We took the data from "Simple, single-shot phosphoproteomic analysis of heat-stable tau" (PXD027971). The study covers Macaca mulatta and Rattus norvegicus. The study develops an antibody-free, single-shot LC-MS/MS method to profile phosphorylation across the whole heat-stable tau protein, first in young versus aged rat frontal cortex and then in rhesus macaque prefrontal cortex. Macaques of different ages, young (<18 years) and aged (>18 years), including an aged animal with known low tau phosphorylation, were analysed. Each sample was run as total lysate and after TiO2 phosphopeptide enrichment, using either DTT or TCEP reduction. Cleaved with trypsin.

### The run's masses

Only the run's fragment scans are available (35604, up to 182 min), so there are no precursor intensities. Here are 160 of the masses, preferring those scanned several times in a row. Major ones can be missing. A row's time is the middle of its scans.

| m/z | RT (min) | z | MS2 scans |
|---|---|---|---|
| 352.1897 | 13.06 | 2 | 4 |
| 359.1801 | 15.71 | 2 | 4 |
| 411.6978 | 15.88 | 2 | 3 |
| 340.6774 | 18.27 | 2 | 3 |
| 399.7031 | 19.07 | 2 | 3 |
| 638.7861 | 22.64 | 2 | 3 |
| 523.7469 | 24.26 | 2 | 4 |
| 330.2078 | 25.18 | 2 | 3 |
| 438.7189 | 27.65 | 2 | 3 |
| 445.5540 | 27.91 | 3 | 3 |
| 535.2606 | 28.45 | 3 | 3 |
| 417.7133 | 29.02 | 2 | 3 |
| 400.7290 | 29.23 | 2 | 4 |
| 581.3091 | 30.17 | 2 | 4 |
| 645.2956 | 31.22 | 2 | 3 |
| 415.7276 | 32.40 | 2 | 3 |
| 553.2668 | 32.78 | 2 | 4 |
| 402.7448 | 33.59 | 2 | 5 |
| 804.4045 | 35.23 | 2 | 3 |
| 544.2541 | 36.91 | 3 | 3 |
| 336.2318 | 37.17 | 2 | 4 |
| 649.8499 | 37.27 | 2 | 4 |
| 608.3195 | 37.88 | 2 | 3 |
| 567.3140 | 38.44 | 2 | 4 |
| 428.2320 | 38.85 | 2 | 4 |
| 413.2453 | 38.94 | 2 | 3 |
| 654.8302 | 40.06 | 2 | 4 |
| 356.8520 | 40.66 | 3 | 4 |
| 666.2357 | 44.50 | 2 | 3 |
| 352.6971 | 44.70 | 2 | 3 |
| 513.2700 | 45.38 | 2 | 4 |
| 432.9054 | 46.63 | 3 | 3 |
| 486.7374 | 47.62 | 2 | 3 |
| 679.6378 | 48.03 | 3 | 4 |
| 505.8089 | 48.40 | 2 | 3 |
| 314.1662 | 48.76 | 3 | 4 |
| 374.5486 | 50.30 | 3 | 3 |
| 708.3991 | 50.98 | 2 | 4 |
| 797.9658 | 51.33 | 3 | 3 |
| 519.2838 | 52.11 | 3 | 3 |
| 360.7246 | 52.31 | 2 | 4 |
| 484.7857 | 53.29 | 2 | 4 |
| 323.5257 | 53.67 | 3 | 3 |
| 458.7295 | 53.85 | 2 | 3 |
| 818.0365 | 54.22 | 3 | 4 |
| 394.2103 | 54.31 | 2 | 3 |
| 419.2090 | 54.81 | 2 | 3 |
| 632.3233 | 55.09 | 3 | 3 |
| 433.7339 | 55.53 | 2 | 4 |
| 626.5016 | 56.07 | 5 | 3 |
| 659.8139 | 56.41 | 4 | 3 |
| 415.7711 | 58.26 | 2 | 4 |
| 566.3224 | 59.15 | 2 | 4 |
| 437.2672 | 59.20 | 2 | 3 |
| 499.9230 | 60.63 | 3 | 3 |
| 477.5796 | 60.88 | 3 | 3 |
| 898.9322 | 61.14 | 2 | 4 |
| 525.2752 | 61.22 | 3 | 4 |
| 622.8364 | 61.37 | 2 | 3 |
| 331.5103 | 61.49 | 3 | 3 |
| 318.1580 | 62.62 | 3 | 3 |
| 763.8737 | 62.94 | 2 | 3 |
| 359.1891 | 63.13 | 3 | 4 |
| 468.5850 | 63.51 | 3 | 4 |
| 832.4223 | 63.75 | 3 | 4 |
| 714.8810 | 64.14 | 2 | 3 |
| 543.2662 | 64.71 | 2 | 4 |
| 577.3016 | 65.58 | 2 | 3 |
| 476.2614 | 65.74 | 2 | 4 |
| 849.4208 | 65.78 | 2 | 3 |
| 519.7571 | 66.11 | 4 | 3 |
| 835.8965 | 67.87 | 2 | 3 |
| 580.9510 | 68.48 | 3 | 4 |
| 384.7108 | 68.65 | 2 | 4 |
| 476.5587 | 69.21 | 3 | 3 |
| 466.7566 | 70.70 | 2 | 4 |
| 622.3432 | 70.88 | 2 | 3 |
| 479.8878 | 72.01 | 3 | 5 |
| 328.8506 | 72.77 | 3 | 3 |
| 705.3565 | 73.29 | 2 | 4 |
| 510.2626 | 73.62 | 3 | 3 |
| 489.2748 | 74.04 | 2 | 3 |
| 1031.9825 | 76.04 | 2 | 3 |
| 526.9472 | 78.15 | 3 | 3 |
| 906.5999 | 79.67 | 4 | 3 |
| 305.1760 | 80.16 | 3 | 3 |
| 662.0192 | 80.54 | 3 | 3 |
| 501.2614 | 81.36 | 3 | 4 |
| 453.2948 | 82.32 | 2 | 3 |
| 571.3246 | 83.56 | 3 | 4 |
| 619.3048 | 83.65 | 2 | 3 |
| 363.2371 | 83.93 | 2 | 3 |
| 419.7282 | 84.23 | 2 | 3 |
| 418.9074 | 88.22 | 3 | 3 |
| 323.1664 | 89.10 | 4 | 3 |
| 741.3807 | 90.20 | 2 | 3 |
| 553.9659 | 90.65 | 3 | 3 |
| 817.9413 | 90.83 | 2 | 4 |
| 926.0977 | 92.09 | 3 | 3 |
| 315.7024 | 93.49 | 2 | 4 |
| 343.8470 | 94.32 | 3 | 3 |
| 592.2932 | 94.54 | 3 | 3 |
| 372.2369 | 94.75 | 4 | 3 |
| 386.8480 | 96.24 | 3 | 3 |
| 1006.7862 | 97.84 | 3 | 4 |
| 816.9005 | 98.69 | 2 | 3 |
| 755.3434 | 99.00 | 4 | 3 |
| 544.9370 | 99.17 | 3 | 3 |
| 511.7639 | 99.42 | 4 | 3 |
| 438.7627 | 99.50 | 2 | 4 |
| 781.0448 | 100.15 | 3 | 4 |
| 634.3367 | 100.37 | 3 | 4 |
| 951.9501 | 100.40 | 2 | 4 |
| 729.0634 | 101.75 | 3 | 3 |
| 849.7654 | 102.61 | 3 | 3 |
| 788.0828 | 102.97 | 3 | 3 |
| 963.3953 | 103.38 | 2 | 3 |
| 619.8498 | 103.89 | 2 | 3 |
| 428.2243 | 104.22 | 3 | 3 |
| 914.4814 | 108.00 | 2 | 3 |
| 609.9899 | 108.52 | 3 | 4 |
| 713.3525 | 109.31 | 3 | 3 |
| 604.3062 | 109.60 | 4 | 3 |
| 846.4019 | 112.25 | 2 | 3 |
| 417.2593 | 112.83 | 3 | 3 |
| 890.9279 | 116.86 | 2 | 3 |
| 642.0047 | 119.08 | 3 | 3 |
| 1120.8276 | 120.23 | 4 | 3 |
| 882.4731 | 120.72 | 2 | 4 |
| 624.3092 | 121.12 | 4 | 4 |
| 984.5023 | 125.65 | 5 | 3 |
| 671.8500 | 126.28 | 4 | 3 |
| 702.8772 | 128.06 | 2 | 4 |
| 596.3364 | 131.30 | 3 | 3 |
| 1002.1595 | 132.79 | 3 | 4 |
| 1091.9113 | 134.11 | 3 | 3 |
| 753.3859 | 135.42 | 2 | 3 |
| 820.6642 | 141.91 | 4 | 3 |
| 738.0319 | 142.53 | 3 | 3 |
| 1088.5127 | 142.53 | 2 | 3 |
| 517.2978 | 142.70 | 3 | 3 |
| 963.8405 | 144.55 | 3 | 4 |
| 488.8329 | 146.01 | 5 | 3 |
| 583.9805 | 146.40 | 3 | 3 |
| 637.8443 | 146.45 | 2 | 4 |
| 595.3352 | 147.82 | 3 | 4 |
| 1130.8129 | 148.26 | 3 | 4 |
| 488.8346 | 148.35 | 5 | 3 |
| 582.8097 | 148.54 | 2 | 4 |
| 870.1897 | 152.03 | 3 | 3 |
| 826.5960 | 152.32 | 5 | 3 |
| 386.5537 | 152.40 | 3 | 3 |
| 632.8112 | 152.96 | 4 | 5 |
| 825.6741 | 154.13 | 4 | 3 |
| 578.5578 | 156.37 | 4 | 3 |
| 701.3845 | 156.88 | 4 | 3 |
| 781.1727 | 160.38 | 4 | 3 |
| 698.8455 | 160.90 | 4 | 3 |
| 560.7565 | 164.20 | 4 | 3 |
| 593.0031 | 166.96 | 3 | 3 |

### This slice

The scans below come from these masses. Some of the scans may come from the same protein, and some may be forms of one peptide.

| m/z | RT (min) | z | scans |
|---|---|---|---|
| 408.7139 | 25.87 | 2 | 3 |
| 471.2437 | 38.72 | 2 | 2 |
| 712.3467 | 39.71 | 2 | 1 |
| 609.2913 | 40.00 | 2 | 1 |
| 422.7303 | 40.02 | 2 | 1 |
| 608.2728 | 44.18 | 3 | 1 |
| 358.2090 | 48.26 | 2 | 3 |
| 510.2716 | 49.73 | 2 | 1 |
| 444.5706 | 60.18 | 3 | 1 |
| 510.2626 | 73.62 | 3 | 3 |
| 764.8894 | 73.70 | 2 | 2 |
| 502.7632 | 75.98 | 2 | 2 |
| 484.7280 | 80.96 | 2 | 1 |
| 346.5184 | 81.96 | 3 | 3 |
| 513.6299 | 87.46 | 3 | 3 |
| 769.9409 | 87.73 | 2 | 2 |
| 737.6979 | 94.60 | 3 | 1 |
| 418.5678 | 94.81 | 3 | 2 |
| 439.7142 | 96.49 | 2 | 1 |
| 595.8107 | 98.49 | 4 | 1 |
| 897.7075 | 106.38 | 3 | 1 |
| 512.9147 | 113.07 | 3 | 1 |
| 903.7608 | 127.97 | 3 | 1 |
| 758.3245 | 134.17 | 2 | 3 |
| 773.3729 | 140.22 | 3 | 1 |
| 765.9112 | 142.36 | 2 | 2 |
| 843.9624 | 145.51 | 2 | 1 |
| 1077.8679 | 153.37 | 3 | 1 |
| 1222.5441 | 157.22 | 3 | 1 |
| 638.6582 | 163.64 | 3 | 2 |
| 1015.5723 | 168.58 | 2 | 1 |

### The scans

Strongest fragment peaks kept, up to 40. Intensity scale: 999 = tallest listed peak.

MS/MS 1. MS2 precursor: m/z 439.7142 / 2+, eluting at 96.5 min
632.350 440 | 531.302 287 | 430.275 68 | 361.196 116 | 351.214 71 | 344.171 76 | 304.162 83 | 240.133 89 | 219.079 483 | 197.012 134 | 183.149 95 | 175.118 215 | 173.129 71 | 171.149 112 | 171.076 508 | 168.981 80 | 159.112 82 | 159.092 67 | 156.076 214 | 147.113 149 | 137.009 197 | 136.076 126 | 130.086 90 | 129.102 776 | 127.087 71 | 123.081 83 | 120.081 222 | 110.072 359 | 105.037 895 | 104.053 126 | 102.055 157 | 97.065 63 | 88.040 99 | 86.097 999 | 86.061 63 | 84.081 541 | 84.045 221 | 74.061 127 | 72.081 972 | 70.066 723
Peptide candidates:
1. DMTGIWR - 0.98
Source protein: Chloride intracellular channel protein (CLIC4, F6PP70)
Assignments: imm T (74.061), imm L/I (86.097), a1 (88.040), imm M (104.053), imm W (159.092), y1 (175.118), a2 (219.079), y2-NH3 (344.171), y2 (361.196), y4 (531.302), y5 (632.350)

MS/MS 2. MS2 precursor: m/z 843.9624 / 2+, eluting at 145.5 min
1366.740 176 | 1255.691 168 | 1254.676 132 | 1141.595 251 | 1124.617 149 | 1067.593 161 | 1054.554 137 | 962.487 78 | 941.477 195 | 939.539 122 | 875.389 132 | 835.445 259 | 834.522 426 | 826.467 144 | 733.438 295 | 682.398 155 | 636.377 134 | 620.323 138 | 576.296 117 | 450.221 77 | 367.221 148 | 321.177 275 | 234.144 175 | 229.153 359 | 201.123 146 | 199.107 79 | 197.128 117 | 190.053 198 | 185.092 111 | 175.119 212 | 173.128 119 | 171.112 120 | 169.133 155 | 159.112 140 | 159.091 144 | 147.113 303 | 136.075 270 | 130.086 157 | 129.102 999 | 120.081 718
Peptide candidates:
1. RLLWEQLQGLESSK - 0.99
Source protein: GRIP1-associated protein 1 (EGK_20479, A0A8J8YEX6)
Assignments: y1-H2O (129.102), y1-NH3 (130.086), y1 (147.113), imm W (159.091), y2 (234.144), y3 (321.177), y4 (450.221), y6 (620.323), parent-NH3++ (835.445), b7 (939.539), b8 (1067.593), b9 (1124.617), b11 (1366.740)

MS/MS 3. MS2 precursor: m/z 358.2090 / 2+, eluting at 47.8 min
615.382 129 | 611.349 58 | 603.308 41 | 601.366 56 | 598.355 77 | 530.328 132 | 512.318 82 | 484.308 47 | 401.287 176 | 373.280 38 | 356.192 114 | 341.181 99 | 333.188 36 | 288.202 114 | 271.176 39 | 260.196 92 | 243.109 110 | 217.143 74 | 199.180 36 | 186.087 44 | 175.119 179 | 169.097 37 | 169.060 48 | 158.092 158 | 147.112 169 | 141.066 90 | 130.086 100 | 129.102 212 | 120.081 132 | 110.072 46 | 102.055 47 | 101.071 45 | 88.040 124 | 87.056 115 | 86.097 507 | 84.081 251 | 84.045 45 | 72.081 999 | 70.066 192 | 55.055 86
Peptide candidates:
1. GQGIVNK - 0.50
Source protein: Nebulette (Nebl, A0A8I6B580, Rattus norvegicus), if the peptide is right
Assignments: imm V (72.081), imm Q-NH3 (84.045), imm K-NH3 (84.081), imm L/I (86.097), imm N (87.056), imm Q (101.071), y1-H2O (129.102), y1-NH3 (130.086), y1 (147.112), a2 (158.092), b2-NH3 (169.060), b2 (186.087), b3 (243.109), b4 (356.192), y5 (530.328)

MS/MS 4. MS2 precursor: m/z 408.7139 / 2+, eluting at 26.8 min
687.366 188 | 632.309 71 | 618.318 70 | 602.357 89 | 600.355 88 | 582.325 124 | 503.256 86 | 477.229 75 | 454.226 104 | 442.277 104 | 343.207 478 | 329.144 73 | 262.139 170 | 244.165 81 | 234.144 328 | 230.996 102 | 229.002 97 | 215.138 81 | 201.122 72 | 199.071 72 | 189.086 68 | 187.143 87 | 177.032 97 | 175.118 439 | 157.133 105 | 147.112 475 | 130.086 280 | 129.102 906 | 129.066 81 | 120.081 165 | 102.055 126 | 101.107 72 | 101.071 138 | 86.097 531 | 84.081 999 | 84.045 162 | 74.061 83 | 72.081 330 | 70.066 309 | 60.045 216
Peptide candidates:
1. ESSAVPAR - 0.99
Source protein: GRIP1-associated protein 1 (EGK_20479, A0A8J8YEX6)
Assignments: imm S (60.045), imm P (70.066), imm V (72.081), imm E-H2O (84.045), a1 (102.055), y1 (175.118), a2 (189.086), b2-H2O (199.071), y3 (343.207), y4 (442.277), y6-H2O (582.325), y6 (600.355), y7 (687.366)

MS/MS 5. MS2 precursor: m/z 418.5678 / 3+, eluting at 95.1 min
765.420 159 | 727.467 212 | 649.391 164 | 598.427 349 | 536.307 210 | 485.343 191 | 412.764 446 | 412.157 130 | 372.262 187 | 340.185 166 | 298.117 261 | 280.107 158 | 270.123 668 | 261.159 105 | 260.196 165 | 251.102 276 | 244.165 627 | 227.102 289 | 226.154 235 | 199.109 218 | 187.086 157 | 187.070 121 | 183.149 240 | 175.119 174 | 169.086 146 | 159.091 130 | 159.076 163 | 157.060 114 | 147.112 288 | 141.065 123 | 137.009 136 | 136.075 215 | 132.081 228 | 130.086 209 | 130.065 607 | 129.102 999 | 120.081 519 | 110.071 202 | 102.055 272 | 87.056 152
Peptide candidates:
1. EWNPELIKPK - 0.99
Source protein: Actin-associated protein FAM107A (FAM107A, A0A5F8ACX8)
Assignments: imm N (87.056), a1 (102.055), y1-H2O (129.102), y1-NH3 (130.086), y1 (147.112), imm W (159.091), y2-H2O (226.154), y2 (244.165), b2-H2O (298.117), internal PEL (340.185), y3 (372.262), b3-H2O (412.157), y7++ (412.764), y4 (485.343), y5 (598.427), y6 (727.467)

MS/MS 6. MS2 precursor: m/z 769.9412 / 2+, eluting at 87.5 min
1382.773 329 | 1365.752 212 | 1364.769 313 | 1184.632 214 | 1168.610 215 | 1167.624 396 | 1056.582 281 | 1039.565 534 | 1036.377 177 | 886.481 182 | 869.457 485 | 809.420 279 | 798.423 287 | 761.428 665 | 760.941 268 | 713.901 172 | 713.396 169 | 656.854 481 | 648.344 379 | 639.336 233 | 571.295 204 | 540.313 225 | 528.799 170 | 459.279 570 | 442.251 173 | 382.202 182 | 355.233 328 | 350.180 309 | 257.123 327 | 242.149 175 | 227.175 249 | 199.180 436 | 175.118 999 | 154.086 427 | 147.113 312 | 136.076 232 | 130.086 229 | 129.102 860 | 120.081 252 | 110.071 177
Peptide candidates:
1. LLQQGLAQVEAGRR - 0.99
Source protein: VGF nerve growth factor inducible (VGF, F6QHR1)
Assignments: y1 (175.118), a2 (199.180), b2 (227.175), internal LQ (242.149), internal QQ (257.123), b3 (355.233), y4-NH3 (442.251), y4 (459.279), y10++ (528.799), b5 (540.313), y5-NH3 (571.295), y12-NH3++ (648.344), y12++ (656.854), y13++ (713.396), y13++ isotope (713.901), parent-H2O++ (760.941), parent-NH3++ (761.428), y7-NH3 (798.423), y8-NH3 (869.457), y8 (886.481), y10-NH3 (1039.565), y10 (1056.582), y11-NH3 (1167.624), y11 (1184.632), b13 (1364.769)

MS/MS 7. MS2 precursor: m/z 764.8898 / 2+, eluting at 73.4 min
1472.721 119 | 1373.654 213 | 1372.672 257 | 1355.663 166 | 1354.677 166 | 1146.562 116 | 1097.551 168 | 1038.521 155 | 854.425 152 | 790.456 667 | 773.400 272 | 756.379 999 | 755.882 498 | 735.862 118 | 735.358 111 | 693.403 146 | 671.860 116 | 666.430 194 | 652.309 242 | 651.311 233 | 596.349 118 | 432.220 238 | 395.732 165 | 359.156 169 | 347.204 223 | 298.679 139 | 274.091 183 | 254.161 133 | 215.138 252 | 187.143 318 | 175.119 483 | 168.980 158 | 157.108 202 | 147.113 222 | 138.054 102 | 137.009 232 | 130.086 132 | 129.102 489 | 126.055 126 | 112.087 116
Peptide candidates:
1. RPESALLGGSEAGER - 0.90
Source protein: VGF nerve growth factor inducible (VGF, F6QHR1)
Assignments: imm R-NH3 (112.087), y1-H2O (157.108), y1 (175.119), b2 (254.161), y4 (432.220), parent-H2O++ (755.882), parent-NH3++ (756.379), b11 (1097.551), y12 (1146.562), b14 (1354.677), y14-NH3 (1355.663), y14 (1372.672)

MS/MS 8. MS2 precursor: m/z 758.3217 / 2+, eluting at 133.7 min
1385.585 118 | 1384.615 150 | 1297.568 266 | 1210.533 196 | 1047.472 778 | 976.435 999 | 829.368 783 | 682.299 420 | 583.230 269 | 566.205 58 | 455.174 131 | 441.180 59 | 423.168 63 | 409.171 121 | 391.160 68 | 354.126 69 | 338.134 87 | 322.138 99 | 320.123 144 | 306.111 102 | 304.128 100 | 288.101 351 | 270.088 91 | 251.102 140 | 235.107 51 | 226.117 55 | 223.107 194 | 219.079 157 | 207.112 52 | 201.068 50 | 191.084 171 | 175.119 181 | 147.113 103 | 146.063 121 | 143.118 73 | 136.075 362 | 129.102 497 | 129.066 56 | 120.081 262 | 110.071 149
Peptide candidates: unassigned

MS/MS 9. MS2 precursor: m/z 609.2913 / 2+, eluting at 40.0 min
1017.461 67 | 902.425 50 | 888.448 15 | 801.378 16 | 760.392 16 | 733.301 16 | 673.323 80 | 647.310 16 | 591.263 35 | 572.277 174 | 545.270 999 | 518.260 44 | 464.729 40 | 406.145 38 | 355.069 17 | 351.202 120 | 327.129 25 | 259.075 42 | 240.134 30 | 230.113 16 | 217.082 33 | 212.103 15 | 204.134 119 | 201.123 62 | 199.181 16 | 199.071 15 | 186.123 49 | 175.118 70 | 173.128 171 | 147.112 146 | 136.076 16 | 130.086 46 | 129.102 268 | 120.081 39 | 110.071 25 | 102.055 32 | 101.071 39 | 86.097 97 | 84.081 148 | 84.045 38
Peptide candidates:
1. SIDTQTPGGADR - 0.99
Source protein: Family with sequence similarity 117 member B (FAM117B, F7H8Y5)
Assignments: imm Q-NH3 (84.045), imm L/I (86.097), imm Q (101.071), a2 (173.128), y1 (175.118), b2 (201.123), internal PGG (212.103), y6 (572.277), y7 (673.323), y8 (801.378), y9 (902.425), y10 (1017.461)

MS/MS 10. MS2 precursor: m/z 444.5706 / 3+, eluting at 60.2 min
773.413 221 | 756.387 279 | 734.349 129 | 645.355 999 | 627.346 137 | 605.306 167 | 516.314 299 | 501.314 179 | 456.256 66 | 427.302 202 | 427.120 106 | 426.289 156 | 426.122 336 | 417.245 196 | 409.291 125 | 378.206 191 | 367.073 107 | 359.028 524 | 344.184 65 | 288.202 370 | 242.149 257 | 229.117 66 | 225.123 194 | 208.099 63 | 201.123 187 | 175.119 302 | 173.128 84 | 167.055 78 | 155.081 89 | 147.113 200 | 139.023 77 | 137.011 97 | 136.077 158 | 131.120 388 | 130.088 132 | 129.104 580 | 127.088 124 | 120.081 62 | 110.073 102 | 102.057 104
Peptide candidates:
1. LQGKMEEVLER - 0.99
Source protein: Ninein (Nin, A0A8I6A7B7, Rattus norvegicus)
Assignments: y1 (175.119), b2-NH3 (225.123), b2 (242.149), y3 (417.245), y4 (516.314), y5-H2O (627.346), y5 (645.355), y6-H2O (756.387)

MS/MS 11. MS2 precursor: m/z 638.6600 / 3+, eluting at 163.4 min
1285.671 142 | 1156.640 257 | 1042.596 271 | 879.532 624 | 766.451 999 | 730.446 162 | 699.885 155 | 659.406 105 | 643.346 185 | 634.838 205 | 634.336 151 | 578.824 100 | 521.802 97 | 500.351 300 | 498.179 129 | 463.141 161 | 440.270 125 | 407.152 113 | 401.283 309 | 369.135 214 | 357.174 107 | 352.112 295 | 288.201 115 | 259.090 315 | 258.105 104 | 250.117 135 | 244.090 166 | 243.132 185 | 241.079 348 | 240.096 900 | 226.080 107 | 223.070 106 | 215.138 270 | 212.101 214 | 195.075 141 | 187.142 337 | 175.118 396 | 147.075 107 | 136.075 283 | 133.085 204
Peptide candidates:
1. EQEELENYIEHVLLR - 0.99
Source protein: VGF nerve growth factor inducible (VGF, F6QHR1)
Assignments: imm Y (136.075), y1 (175.118), internal EL-CO (215.138), internal EN-H2O (226.080), b2-H2O (240.096), b2-NH3 (241.079), internal EL (243.132), internal EN (244.090), b2 (258.105), internal EE (259.090), y2 (288.201), internal LEN (357.174), b3-H2O (369.135), y3 (401.283), internal ENY (407.152), y7++ (440.270), b4-H2O (498.179), y4 (500.351), y8++ (521.802), y9++ (578.824), y10-H2O++ (634.336), y10-H2O++ isotope (634.838), y10++ (643.346), y11++ (699.885), y6 (766.451), y7 (879.532), y8 (1042.596), y9 (1156.640), y10 (1285.671)

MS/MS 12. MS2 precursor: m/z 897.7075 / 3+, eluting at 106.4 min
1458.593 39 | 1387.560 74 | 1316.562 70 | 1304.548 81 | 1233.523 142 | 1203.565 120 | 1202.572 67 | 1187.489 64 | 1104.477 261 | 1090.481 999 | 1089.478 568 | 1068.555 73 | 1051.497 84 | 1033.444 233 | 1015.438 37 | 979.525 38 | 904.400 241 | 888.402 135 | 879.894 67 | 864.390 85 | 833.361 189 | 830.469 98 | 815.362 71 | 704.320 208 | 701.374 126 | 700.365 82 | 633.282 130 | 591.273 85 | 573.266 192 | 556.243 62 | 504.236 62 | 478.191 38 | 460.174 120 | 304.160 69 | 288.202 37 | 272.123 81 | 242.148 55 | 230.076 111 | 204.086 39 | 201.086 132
Peptide candidates:
1. GGEERVGEEDEEAAEAEAEAEEAER - 0.90
Source protein: VGF nerve growth factor inducible (VGF, F6QHR1)
Assignments: internal EAA (272.123), y2 (304.160), y4 (504.236), y5 (633.282), y6 (704.320), y7-H2O (815.362), y7 (833.361), y8 (904.400), y9-H2O (1015.438), y9 (1033.444), y10 (1104.477), b11 (1187.489), y11 (1233.523), y12 (1304.548), b13 (1387.560), b14 (1458.593)

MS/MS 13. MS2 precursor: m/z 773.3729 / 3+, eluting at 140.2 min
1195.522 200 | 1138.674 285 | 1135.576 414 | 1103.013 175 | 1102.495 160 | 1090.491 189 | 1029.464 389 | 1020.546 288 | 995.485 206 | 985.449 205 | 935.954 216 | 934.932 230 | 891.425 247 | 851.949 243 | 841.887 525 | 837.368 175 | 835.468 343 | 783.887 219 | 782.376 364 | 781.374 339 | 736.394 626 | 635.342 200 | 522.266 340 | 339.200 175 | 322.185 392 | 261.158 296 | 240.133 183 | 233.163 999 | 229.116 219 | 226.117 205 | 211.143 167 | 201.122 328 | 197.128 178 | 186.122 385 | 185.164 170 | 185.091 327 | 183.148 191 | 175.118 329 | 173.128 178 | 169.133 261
Peptide candidates:
1. FLDNFDSSEKDGQVTLAEFR - 0.99
Source protein: Calcyphosin (CAPS, A0A5F7ZLB5)
Assignments: internal VT-CO (173.128), y1 (175.118), internal VT (201.122), y3++ (226.117), internal LD (229.116), a2 (233.163), b2 (261.158), y2 (322.185), y4 (522.266), y5 (635.342), y6 (736.394), y14++ (783.887), y7 (835.468), y9 (1020.546), y18++ (1029.464), y10 (1135.576)

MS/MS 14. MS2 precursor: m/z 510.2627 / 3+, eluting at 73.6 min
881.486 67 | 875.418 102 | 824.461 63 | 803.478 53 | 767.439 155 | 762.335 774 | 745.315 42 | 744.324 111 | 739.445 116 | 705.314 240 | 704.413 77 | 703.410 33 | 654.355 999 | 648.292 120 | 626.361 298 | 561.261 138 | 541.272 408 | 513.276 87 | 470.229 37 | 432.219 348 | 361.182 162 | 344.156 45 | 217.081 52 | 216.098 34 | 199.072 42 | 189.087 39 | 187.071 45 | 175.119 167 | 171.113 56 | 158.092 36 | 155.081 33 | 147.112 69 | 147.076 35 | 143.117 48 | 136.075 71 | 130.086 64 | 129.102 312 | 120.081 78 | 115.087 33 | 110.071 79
Peptide candidates:
1. RPESALLGGSEAGER - 0.99
Source protein: VGF nerve growth factor inducible (VGF, F6QHR1)
Assignments: internal LG-CO (143.117), y1-NH3 (158.092), internal LG (171.113), y1 (175.119), internal GE (187.071), internal ES-CO (189.087), internal ES-H2O (199.072), internal ES (217.081), y3-NH3 (344.156), y3 (361.182), y4 (432.219), b4 (470.229), a5 (513.276), b5 (541.272), y5 (561.261), a6 (626.361), y6 (648.292), b6 (654.355), y7 (705.314), a7 (739.445), y8-H2O (744.324), y8-NH3 (745.315), y8 (762.335), b7 (767.439), b8 (824.461), y9 (875.418), b9 (881.486)

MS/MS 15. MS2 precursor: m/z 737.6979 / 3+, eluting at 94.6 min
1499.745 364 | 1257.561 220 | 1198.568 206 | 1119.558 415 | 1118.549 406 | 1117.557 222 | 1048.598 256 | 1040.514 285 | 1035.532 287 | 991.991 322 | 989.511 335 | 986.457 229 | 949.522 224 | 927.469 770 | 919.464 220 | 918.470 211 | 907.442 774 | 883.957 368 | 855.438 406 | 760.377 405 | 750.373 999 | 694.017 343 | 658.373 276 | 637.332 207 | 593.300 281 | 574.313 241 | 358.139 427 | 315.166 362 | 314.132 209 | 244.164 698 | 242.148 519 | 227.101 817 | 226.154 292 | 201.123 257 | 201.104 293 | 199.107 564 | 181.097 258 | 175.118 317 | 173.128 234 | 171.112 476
Peptide candidates:
1. MPESGPLPETHKFGEGVSSPK - 0.99
Source protein: VGF nerve growth factor inducible (VGF, F6QHR1)
Assignments: internal PE-CO (199.107), a2 (201.104), y2-H2O (226.154), internal PE (227.101), y2 (244.164), internal PES (314.132), b3 (358.139), y6 (574.313), internal PETHK (593.300), y12++ (637.332), y20+++ (694.017), y14++ (750.373), y8 (760.377), y16++ (855.438), y17++ (883.957), y9 (907.442), y18-H2O++ (918.470), y18++ (927.469), y19++ (991.991), y10 (1035.532), y20++ (1040.514), y14 (1499.745)

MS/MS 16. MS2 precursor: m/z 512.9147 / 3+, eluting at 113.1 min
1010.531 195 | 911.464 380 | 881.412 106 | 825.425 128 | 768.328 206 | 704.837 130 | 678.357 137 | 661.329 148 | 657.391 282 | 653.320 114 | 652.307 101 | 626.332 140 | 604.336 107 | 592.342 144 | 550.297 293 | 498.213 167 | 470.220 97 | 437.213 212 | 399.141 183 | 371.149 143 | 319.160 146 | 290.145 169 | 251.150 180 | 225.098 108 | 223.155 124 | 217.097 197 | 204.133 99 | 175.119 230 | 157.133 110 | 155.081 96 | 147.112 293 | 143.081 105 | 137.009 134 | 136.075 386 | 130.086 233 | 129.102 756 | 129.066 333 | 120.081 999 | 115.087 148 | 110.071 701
Peptide candidates:
1. AC(cam)ASHVSTMANFLK - 0.90
Source protein: Drebrin-like protein (DBNL, A0A1D5QWS7)
Assignments: imm H (110.071), imm F (120.081), y1-H2O (129.102), y1-NH3 (130.086), y1 (147.112), y3++ (204.133), y5 (592.342), y8 (911.464), y9 (1010.531)

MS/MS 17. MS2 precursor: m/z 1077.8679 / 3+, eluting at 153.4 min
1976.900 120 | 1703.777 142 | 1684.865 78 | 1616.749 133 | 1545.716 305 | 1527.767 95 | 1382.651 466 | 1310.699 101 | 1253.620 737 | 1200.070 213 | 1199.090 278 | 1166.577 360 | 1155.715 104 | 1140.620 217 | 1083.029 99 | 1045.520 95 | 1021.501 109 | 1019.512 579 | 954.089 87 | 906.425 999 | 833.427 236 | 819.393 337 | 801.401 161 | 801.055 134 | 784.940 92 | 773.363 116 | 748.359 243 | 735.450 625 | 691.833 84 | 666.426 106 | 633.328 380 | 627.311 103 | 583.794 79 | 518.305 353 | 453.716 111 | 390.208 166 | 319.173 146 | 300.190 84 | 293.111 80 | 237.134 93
Peptide candidates: not identified

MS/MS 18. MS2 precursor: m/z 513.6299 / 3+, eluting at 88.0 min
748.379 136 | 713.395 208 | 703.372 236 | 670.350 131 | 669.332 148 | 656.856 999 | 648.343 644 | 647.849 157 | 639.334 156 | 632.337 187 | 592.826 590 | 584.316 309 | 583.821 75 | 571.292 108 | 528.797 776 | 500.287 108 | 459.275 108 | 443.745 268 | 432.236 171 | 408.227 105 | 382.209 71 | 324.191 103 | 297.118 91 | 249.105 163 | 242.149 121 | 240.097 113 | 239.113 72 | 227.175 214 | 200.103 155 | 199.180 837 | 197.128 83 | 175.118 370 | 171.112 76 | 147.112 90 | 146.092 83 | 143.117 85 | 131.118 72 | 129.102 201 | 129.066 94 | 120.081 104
The same neutral mass as scan 6, at another charge. Recurring here: that scan's b2, y1, y4, y10++, y12++ and y13++.
Peptide candidates:
1. LLQQGLAQVEAGRR - 0.99
Source protein: VGF nerve growth factor inducible (VGF, F6QHR1)
Assignments: internal AG (129.066), internal GL-CO (143.117), internal GL (171.112), y1 (175.118), a2 (199.180), internal AQ (200.103), b2 (227.175), internal LQ (242.149), y7++ (408.227), y8++ (443.745), y4 (459.275), y9++ (500.287), y10++ (528.797), y5-NH3 (571.292), y11-H2O++ (583.821), y11-NH3++ (584.316), y11++ (592.826), y12-H2O++ (647.849), y12-NH3++ (648.343), y12++ (656.856), y13++ (713.395)

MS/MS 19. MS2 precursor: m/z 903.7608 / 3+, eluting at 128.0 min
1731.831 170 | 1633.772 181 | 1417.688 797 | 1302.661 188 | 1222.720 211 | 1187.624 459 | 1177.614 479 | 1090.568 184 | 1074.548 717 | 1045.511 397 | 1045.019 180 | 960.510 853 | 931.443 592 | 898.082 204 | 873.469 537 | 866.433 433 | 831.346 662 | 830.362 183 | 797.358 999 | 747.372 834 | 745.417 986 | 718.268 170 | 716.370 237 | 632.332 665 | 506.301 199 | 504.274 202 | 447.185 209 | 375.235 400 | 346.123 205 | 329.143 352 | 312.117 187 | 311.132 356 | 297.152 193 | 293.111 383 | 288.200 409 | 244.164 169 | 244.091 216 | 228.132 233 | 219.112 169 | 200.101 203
Peptide candidates:
1. QAEYENLMGQKDDLNSQLQESLR - 0.99
Source protein: GRIP1-associated protein 1 (EGK_20479, A0A8J8YEX6)
Assignments: b2 (200.101), internal NL (228.132), internal EN (244.091), y2 (288.200), internal EY (293.111), b3-H2O (311.132), b3-NH3 (312.117), b3 (329.143), y3 (375.235), y4 (504.274), y5 (632.332), b6-NH3 (718.268), y6 (745.417), b7-H2O (830.362), b7-NH3 (831.346), y7 (873.469), parent-NH3+++ (898.082), y16++ (931.443), y8 (960.510), y18++ (1045.019), y9 (1074.548), y10 (1187.624), y11 (1302.661), y12 (1417.688)

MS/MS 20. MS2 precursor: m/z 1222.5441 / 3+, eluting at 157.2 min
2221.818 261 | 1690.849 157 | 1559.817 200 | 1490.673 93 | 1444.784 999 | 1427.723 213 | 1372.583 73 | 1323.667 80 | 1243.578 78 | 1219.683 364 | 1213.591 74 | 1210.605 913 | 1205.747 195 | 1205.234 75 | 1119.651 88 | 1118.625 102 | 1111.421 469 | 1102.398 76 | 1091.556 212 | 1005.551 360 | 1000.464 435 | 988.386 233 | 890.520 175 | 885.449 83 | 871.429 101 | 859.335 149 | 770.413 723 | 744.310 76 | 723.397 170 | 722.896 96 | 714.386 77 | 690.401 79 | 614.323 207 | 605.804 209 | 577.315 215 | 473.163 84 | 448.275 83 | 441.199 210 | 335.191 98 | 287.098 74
Peptide candidates:
1. RKEAEGAEEGGEEDDDEEMDPQTIDSLIELSTK - 0.99
Source protein: VGF nerve growth factor inducible (VGF, F6QHR1)
Assignments: y3 (335.191), y4 (448.275), y5 (577.315), b5 (614.323), y6 (690.401), y13-NH3++ (714.386), y13++ (722.896), b14++ (744.310), b16++ (859.335), b8 (871.429), y8 (890.520), b18++ (988.386), b9 (1000.464), y9 (1005.551), b20-H2O++ (1102.398), b20++ (1111.421), y10 (1118.625), y11 (1219.683), b12 (1243.578), b13 (1372.583), y13 (1444.784), y14 (1559.817), y15 (1690.849), b20 (2221.818)

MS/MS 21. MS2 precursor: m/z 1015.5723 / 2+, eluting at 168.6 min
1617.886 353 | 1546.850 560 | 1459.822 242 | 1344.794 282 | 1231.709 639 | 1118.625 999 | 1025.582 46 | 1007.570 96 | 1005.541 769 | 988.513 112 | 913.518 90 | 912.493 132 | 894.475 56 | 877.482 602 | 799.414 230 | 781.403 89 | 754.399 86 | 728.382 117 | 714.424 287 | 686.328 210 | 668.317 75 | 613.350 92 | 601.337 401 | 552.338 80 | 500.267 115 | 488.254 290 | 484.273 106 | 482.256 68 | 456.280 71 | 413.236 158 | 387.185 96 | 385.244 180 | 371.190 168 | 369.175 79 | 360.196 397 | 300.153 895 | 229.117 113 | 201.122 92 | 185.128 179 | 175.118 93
Peptide candidates:
1. LADLASDLLLQYLLQGGAR - 0.99
Source protein: VGF nerve growth factor inducible (VGF, F6QHR1)
Assignments: y1 (175.118), b2 (185.128), internal DL-CO (201.122), internal DL (229.117), b3 (300.153), y4 (360.196), internal ADLA (371.190), a4 (385.244), internal DLAS (387.185), b4 (413.236), a5 (456.280), b5 (484.273), y5 (488.254), y6 (601.337), b7-H2O (668.317), b7 (686.328), y7 (714.424), b8-H2O (781.403), b8 (799.414), y8 (877.482), b9 (912.493), y9-NH3 (988.513), y9 (1005.541), b10-H2O (1007.570), b10 (1025.582), y10 (1118.625), y11 (1231.709), y12 (1344.794), y13 (1459.822), y14 (1546.850), y15 (1617.886)

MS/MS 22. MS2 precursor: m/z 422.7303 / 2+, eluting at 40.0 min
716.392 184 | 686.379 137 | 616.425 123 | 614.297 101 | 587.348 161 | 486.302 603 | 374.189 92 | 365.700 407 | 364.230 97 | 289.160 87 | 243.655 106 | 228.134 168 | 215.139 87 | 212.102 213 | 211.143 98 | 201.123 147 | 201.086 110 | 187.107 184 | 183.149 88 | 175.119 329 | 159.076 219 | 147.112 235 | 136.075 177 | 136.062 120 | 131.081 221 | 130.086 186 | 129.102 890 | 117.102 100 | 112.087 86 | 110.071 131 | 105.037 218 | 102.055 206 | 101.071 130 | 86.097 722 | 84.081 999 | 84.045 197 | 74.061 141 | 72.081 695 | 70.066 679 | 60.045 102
Peptide candidates:
1. ASAEPTLR - 0.90
Source protein: RELT like 2 (RELL2, A0A5F8A860)
Assignments: imm S (60.045), imm P (70.066), imm T (74.061), imm E-H2O (84.045), imm L/I (86.097), imm E (102.055), imm R-NH3 (112.087), a2 (131.081), b2 (159.076), y1 (175.119), b3-H2O (212.102), y4++ (243.655), y4 (486.302), y6 (686.379)

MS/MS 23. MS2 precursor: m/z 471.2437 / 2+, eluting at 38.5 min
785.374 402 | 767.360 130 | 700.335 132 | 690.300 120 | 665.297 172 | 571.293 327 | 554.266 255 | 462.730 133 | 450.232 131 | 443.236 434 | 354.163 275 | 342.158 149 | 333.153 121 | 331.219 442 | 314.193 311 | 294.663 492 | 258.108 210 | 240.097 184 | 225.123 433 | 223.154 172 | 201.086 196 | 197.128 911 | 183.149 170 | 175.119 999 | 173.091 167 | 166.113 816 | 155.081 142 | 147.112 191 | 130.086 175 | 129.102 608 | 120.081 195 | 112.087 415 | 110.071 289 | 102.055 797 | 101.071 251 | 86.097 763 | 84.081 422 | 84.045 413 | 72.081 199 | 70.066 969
Peptide candidates:
1. (pyro)-QLEQERR - 0.95
Source protein: Drebrin-like protein (DBNL, A0A1D5QWS7)
Assignments: a1 (84.045), imm L/I (86.097), imm Q (101.071), imm E (102.055), imm R-NH3 (112.087), y1 (175.119), a2 (197.128), b2 (225.123), internal EQ-H2O (240.097), internal EQ (258.108), y4++ (294.663), y2-NH3 (314.193), y2 (331.219), b3 (354.163), y3-NH3 (443.236), parent-NH3++ (462.730), y4-NH3 (571.293), y5-NH3 (700.335), b6 (767.360)

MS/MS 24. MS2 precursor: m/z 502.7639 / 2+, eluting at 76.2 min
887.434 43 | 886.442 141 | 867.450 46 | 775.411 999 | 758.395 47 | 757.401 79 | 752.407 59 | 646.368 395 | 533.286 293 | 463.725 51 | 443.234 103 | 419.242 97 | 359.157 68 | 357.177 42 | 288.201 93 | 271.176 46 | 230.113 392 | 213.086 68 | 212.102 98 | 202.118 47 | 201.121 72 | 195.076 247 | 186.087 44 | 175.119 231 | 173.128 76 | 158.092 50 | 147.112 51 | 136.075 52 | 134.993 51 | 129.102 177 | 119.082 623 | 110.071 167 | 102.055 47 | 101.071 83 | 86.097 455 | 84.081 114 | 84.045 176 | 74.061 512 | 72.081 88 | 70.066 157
Peptide candidates:
1. TQELNMLR - 0.99
Source protein: GRIP1-associated protein 1 (EGK_20479, A0A8J8YEX6)
Assignments: a1 (74.061), imm E-H2O (84.045), imm L/I (86.097), imm Q (101.071), imm E (102.055), y1-NH3 (158.092), y1 (175.119), a2 (202.118), b2-H2O (212.102), b2-NH3 (213.086), b2 (230.113), y2-NH3 (271.176), y2 (288.201), internal ELN (357.177), b3 (359.157), y3 (419.242), y7-H2O++ (443.234), y4 (533.286), y5 (646.368), y6-H2O (757.401), y6 (775.411), y7-NH3 (886.442)

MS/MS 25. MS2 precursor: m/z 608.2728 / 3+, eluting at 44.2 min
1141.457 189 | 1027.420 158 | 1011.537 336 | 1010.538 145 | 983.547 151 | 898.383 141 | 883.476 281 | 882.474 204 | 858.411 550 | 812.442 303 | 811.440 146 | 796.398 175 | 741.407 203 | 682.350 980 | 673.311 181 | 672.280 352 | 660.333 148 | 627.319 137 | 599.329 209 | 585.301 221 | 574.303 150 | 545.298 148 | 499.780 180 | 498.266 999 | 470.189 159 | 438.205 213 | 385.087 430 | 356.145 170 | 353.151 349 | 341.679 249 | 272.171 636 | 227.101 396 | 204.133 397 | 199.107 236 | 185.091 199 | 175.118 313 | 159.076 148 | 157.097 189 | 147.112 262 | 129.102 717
Peptide candidates:
1. DKDSPEPEENPSPEPR - 0.99
Source protein: Hepatic and glial cell adhesion molecule (HEPACAM, A0A5F8A312)
Assignments: internal SP-CO (157.097), y1 (175.118), internal SP (185.091), b2-NH3 (227.101), y2 (272.171), y6++ (341.679), internal EPE (356.145), internal PEEN (470.189), y4 (498.266), y5 (585.301), b6 (672.280), y6 (682.350), y7 (796.398), b8 (898.383), b9 (1027.420), b10 (1141.457)
Further peaks fit a co-eluting peptide: RAEVNGLAAQGK [z=2] - y1 (147.112), y2 (204.133), b6 (627.319), b8 (811.440), b9 (882.474), b10 (1010.538)

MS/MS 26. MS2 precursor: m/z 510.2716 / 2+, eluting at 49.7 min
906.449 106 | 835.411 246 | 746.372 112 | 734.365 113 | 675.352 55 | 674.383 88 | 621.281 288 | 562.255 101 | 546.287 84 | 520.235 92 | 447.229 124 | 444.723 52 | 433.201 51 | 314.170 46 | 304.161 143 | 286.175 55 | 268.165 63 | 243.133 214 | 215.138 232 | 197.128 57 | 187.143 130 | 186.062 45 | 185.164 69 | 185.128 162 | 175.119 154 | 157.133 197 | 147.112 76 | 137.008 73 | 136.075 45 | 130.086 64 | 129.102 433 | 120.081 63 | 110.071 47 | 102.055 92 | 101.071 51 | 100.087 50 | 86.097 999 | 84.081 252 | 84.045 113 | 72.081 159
Peptide candidates:
1. IATLTSEER - 0.99
Source protein: Actin-associated protein FAM107A (FAM107A, A0A5F8ACX8)
Assignments: imm E-H2O (84.045), imm L/I (86.097), imm E (102.055), a2 (157.133), y1 (175.119), b2 (185.128), internal TL-CO (187.143), internal TL-H2O (197.128), internal TL (215.138), b3-H2O (268.165), b3 (286.175), y2 (304.161), y3 (433.201), y8-H2O++ (444.723), y4 (520.235), y5 (621.281), y6 (734.365), y7 (835.411), y8 (906.449)

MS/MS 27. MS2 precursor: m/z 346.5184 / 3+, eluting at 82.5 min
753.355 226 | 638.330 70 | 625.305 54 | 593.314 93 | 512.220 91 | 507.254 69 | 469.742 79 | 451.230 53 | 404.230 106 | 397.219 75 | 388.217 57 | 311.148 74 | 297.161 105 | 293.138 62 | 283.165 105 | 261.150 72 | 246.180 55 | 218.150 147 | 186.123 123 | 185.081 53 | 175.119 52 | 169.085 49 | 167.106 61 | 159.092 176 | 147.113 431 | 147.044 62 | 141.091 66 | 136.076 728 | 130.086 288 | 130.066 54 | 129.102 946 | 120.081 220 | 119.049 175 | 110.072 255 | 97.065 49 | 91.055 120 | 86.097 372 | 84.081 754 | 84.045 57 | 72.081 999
Peptide candidates:
1. VGKDSFWAK - 0.99
Source protein: Drebrin-like protein (DBNL, A0A1D5QWS7)
Assignments: imm V (72.081), imm K-NH3 (84.081), imm F (120.081), a2 (129.102), y1-NH3 (130.086), y1 (147.113), imm W (159.092), internal GK (186.123), y2 (218.150), y3 (404.230), y8++ (469.742), y5 (638.330), y6 (753.355)

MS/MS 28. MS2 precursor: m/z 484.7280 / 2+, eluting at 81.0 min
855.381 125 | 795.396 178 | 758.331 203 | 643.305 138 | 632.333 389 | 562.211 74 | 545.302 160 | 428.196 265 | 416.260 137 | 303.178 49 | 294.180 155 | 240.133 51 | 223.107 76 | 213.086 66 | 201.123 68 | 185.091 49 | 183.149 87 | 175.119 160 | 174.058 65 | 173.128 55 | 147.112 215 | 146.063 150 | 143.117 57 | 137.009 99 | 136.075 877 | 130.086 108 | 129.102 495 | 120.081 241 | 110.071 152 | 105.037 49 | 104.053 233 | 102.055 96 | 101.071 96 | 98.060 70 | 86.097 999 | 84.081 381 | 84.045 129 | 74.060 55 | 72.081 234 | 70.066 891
Peptide candidates:
1. (ac)-MYSEIQR - 0.99
Source protein: Actin-associated protein FAM107A (FAM107A, A0A5F8ACX8)
Assignments: imm E-H2O (84.045), imm L/I (86.097), imm Q (101.071), imm E (102.055), imm M (104.053), imm Y (136.075), a1 (146.063), b1 (174.058), y1 (175.119), y2 (303.178), y3 (416.260), y4 (545.302), y5 (632.333), y6 (795.396)

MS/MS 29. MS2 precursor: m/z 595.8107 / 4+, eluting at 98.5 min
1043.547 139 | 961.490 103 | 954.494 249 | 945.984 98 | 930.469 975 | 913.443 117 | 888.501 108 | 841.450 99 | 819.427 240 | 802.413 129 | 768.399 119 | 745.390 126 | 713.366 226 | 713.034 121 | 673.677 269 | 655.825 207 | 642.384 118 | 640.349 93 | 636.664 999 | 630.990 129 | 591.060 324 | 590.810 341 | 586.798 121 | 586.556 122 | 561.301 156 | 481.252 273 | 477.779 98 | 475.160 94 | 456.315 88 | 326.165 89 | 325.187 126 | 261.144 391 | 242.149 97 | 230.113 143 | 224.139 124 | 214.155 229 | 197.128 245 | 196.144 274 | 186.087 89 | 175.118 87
Peptide candidates:
1. QLTQ(deam)PETHFGREPAATVSRPR isolated at M+1 - 0.45
2. QLTQPETHFGREPAATVSRPR isolated at M+2 - 0.15
Source protein: Drebrin-like protein (DBNL, A0A1D5QWS7), if the peptide is right
Assignments (best match): y1 (175.118), a2 (214.155), b2-H2O (224.139), b2 (242.149), b3-H2O (325.187), b3-NH3 (326.165), y9++ (477.779), y15+++ (561.301), parent-H2O++++ (591.060), y17+++ (636.664), y12-NH3++ (640.349), y19+++ (713.366), y15++ (841.450), y17-NH3++ (945.984), y17++ (954.494)

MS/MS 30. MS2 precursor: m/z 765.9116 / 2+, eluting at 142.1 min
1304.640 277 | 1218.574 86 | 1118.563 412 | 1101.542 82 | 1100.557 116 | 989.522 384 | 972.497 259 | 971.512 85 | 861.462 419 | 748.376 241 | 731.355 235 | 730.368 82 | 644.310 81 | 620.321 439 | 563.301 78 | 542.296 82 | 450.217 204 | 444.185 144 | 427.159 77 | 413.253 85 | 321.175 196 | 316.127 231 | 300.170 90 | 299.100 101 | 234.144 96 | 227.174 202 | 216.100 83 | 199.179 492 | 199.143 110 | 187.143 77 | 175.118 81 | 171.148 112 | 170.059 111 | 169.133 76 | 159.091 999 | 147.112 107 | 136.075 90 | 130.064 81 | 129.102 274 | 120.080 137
Relative to scan 2, the neutral mass is about 156.10 Da lighter. Recurring here: scan 2's y1, y2, y3, y4 and y6.
Peptide candidates:
1. LLWEQLQGLESSK - 0.99
Source protein: GRIP1-associated protein 1 (EGK_20479, A0A8J8YEX6)
Assignments: y1-H2O (129.102), y1 (147.112), imm W (159.091), a2 (199.179), b2 (227.174), y2 (234.144), internal LW (300.170), internal WE (316.127), y3 (321.175), b3 (413.253), internal WEQ (444.185), y4 (450.217), b4 (542.296), y5 (563.301), y6 (620.321), y11-NH3++ (644.310), y7-H2O (730.368), y7-NH3 (731.355), y7 (748.376), y8 (861.462), y9-H2O (971.512), y9-NH3 (972.497), y9 (989.522), y10-H2O (1100.557), y10-NH3 (1101.542), y10 (1118.563), y11 (1304.640)

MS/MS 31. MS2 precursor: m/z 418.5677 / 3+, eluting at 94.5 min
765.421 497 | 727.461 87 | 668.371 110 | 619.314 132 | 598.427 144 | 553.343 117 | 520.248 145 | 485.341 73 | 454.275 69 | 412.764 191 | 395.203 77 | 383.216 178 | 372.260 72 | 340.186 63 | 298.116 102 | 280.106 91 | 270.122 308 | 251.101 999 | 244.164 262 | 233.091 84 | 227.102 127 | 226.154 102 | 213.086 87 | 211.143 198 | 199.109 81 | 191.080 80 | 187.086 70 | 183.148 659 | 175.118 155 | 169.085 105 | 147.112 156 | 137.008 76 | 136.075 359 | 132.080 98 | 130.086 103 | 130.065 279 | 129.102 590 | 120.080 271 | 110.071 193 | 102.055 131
Same precursor as scan 5. Shared peaks include that scan's y1, y2, y3, y4, y5, y6 and y7++.
Peptide candidates:
1. EWNPELIKPK - 0.99
Source protein: Actin-associated protein FAM107A (FAM107A, A0A5F8ACX8)
Assignments: a1 (102.055), y1-H2O (129.102), y1-NH3 (130.086), y1 (147.112), y2-H2O (226.154), y2 (244.164), b2-H2O (298.116), y3 (372.260), y7++ (412.764), y4 (485.341), y5 (598.427), y6 (727.461)

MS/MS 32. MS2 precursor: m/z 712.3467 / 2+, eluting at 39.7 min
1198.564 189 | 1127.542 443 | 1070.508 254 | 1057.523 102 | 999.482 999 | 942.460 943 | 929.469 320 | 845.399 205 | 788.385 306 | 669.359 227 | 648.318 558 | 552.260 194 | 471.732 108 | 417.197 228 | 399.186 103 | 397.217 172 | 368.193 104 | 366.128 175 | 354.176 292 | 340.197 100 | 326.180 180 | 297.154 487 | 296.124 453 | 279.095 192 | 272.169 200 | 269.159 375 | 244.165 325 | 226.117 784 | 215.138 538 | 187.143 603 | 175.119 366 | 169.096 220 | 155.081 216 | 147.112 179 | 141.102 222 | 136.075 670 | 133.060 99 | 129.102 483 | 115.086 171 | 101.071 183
Peptide candidates:
1. GAPAGAGPGPETGTGAR - 0.99
Source protein: protein-tyrosine-phosphatase (EGK_05793, G7NB62)
Assignments: a2 (101.071), internal AP-CO (141.102), internal GP (155.081), internal AP (169.096), y1 (175.119), b3 (226.117), a4 (269.159), b4 (297.154), a5 (326.180), b5 (354.176), y10++ (471.732), y15++ (648.318), y8 (788.385), y9 (845.399), y10 (942.460), y11 (999.482), y12 (1070.508), y13 (1127.542), y14 (1198.564)

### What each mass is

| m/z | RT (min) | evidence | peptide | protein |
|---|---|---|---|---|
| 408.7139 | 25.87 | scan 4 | ESSAVPAR | GRIP1-associated protein 1 (A0A8J8YEX6) |
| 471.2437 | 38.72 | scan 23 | (pyro)-QLEQERR | DBNL |
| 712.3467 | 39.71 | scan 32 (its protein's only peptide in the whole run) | GAPAGAGPGPETGTGAR | protein-tyrosine-phosphatase (G7NB62) (rests on one peptide) |
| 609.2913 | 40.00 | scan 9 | SIDTQTPGGADR | FAM117B |
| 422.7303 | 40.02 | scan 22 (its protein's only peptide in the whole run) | ASAEPTLR | RELL2 (rests on one peptide) |
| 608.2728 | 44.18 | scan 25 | DKDSPEPEENPSPEPR | HEPACAM |
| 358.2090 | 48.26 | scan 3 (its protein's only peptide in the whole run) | GQGIVNK (uncertain) | Nebl, if the peptide is right (rests on one peptide) |
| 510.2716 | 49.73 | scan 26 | IATLTSEER | FAM107A |
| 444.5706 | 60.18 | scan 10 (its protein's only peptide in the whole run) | LQGKMEEVLER | Nin (rests on one peptide) |
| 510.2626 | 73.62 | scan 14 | RPESALLGGSEAGER | VGF |
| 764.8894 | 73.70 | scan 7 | RPESALLGGSEAGER | VGF |
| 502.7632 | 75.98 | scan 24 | TQELNMLR | GRIP1-associated protein 1 (A0A8J8YEX6) |
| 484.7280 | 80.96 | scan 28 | (ac)-MYSEIQR | FAM107A |
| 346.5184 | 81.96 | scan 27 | VGKDSFWAK | DBNL |
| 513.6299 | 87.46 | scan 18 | LLQQGLAQVEAGRR | VGF |
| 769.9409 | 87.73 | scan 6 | LLQQGLAQVEAGRR | VGF |
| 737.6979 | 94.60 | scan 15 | MPESGPLPETHKFGEGVSSPK | VGF |
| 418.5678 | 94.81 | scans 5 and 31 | EWNPELIKPK | FAM107A |
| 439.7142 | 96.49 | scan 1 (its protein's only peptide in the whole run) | DMTGIWR | CLIC4 (rests on one peptide) |
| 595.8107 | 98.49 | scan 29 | QLTQ(deam)PETHFGREPAATVSRPR isolated at M+1 (only a guess) | DBNL, if the peptide is right |
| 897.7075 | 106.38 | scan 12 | GGEERVGEEDEEAAEAEAEAEEAER | VGF |
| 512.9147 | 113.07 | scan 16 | AC(cam)ASHVSTMANFLK | DBNL |
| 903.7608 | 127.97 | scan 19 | QAEYENLMGQKDDLNSQLQESLR | GRIP1-associated protein 1 (A0A8J8YEX6) |
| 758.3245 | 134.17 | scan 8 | unlabelled | - |
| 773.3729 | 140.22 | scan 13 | FLDNFDSSEKDGQVTLAEFR | CAPS |
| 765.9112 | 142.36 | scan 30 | LLWEQLQGLESSK | GRIP1-associated protein 1 (A0A8J8YEX6) |
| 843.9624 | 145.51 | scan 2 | RLLWEQLQGLESSK | GRIP1-associated protein 1 (A0A8J8YEX6) |
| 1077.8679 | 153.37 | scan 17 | unlabelled | - |
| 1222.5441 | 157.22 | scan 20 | RKEAEGAEEGGEEDDDEEMDPQTIDSLIELSTK | VGF |
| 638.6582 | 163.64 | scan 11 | EQEELENYIEHVLLR | VGF |
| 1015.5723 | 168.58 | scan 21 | LADLASDLLLQYLLQGGAR | VGF |

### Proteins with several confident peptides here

- Scans 2, 4, 19, 24 and 30: 5 peptides of GRIP1-associated protein 1 (EGK_20479, A0A8J8YEX6). These scans cover residues 204-217, 353-360, 374-396 and 680-687 of its 841 residues.
- Scans 5, 26, 28 and 31: 3 peptides of Actin-associated protein FAM107A (FAM107A, A0A5F8ACX8). These scans cover residues 164-170, 186-195 and 297-305 of its 307 residues.
- Scans 6, 7, 11, 12, 14, 15, 18, 20 and 21: 7 peptides of VGF nerve growth factor inducible (VGF, F6QHR1). These scans cover residues 235-255, 281-309, 324-342, 373-397, 429-461 and 599-613 of its 615 residues.
- Scans 16, 23 and 27: 3 peptides of Drebrin-like protein (DBNL, A0A1D5QWS7). These scans cover residues 96-109, 174-182 and 204-210 of its 388 residues. Scan 29 may belong here too.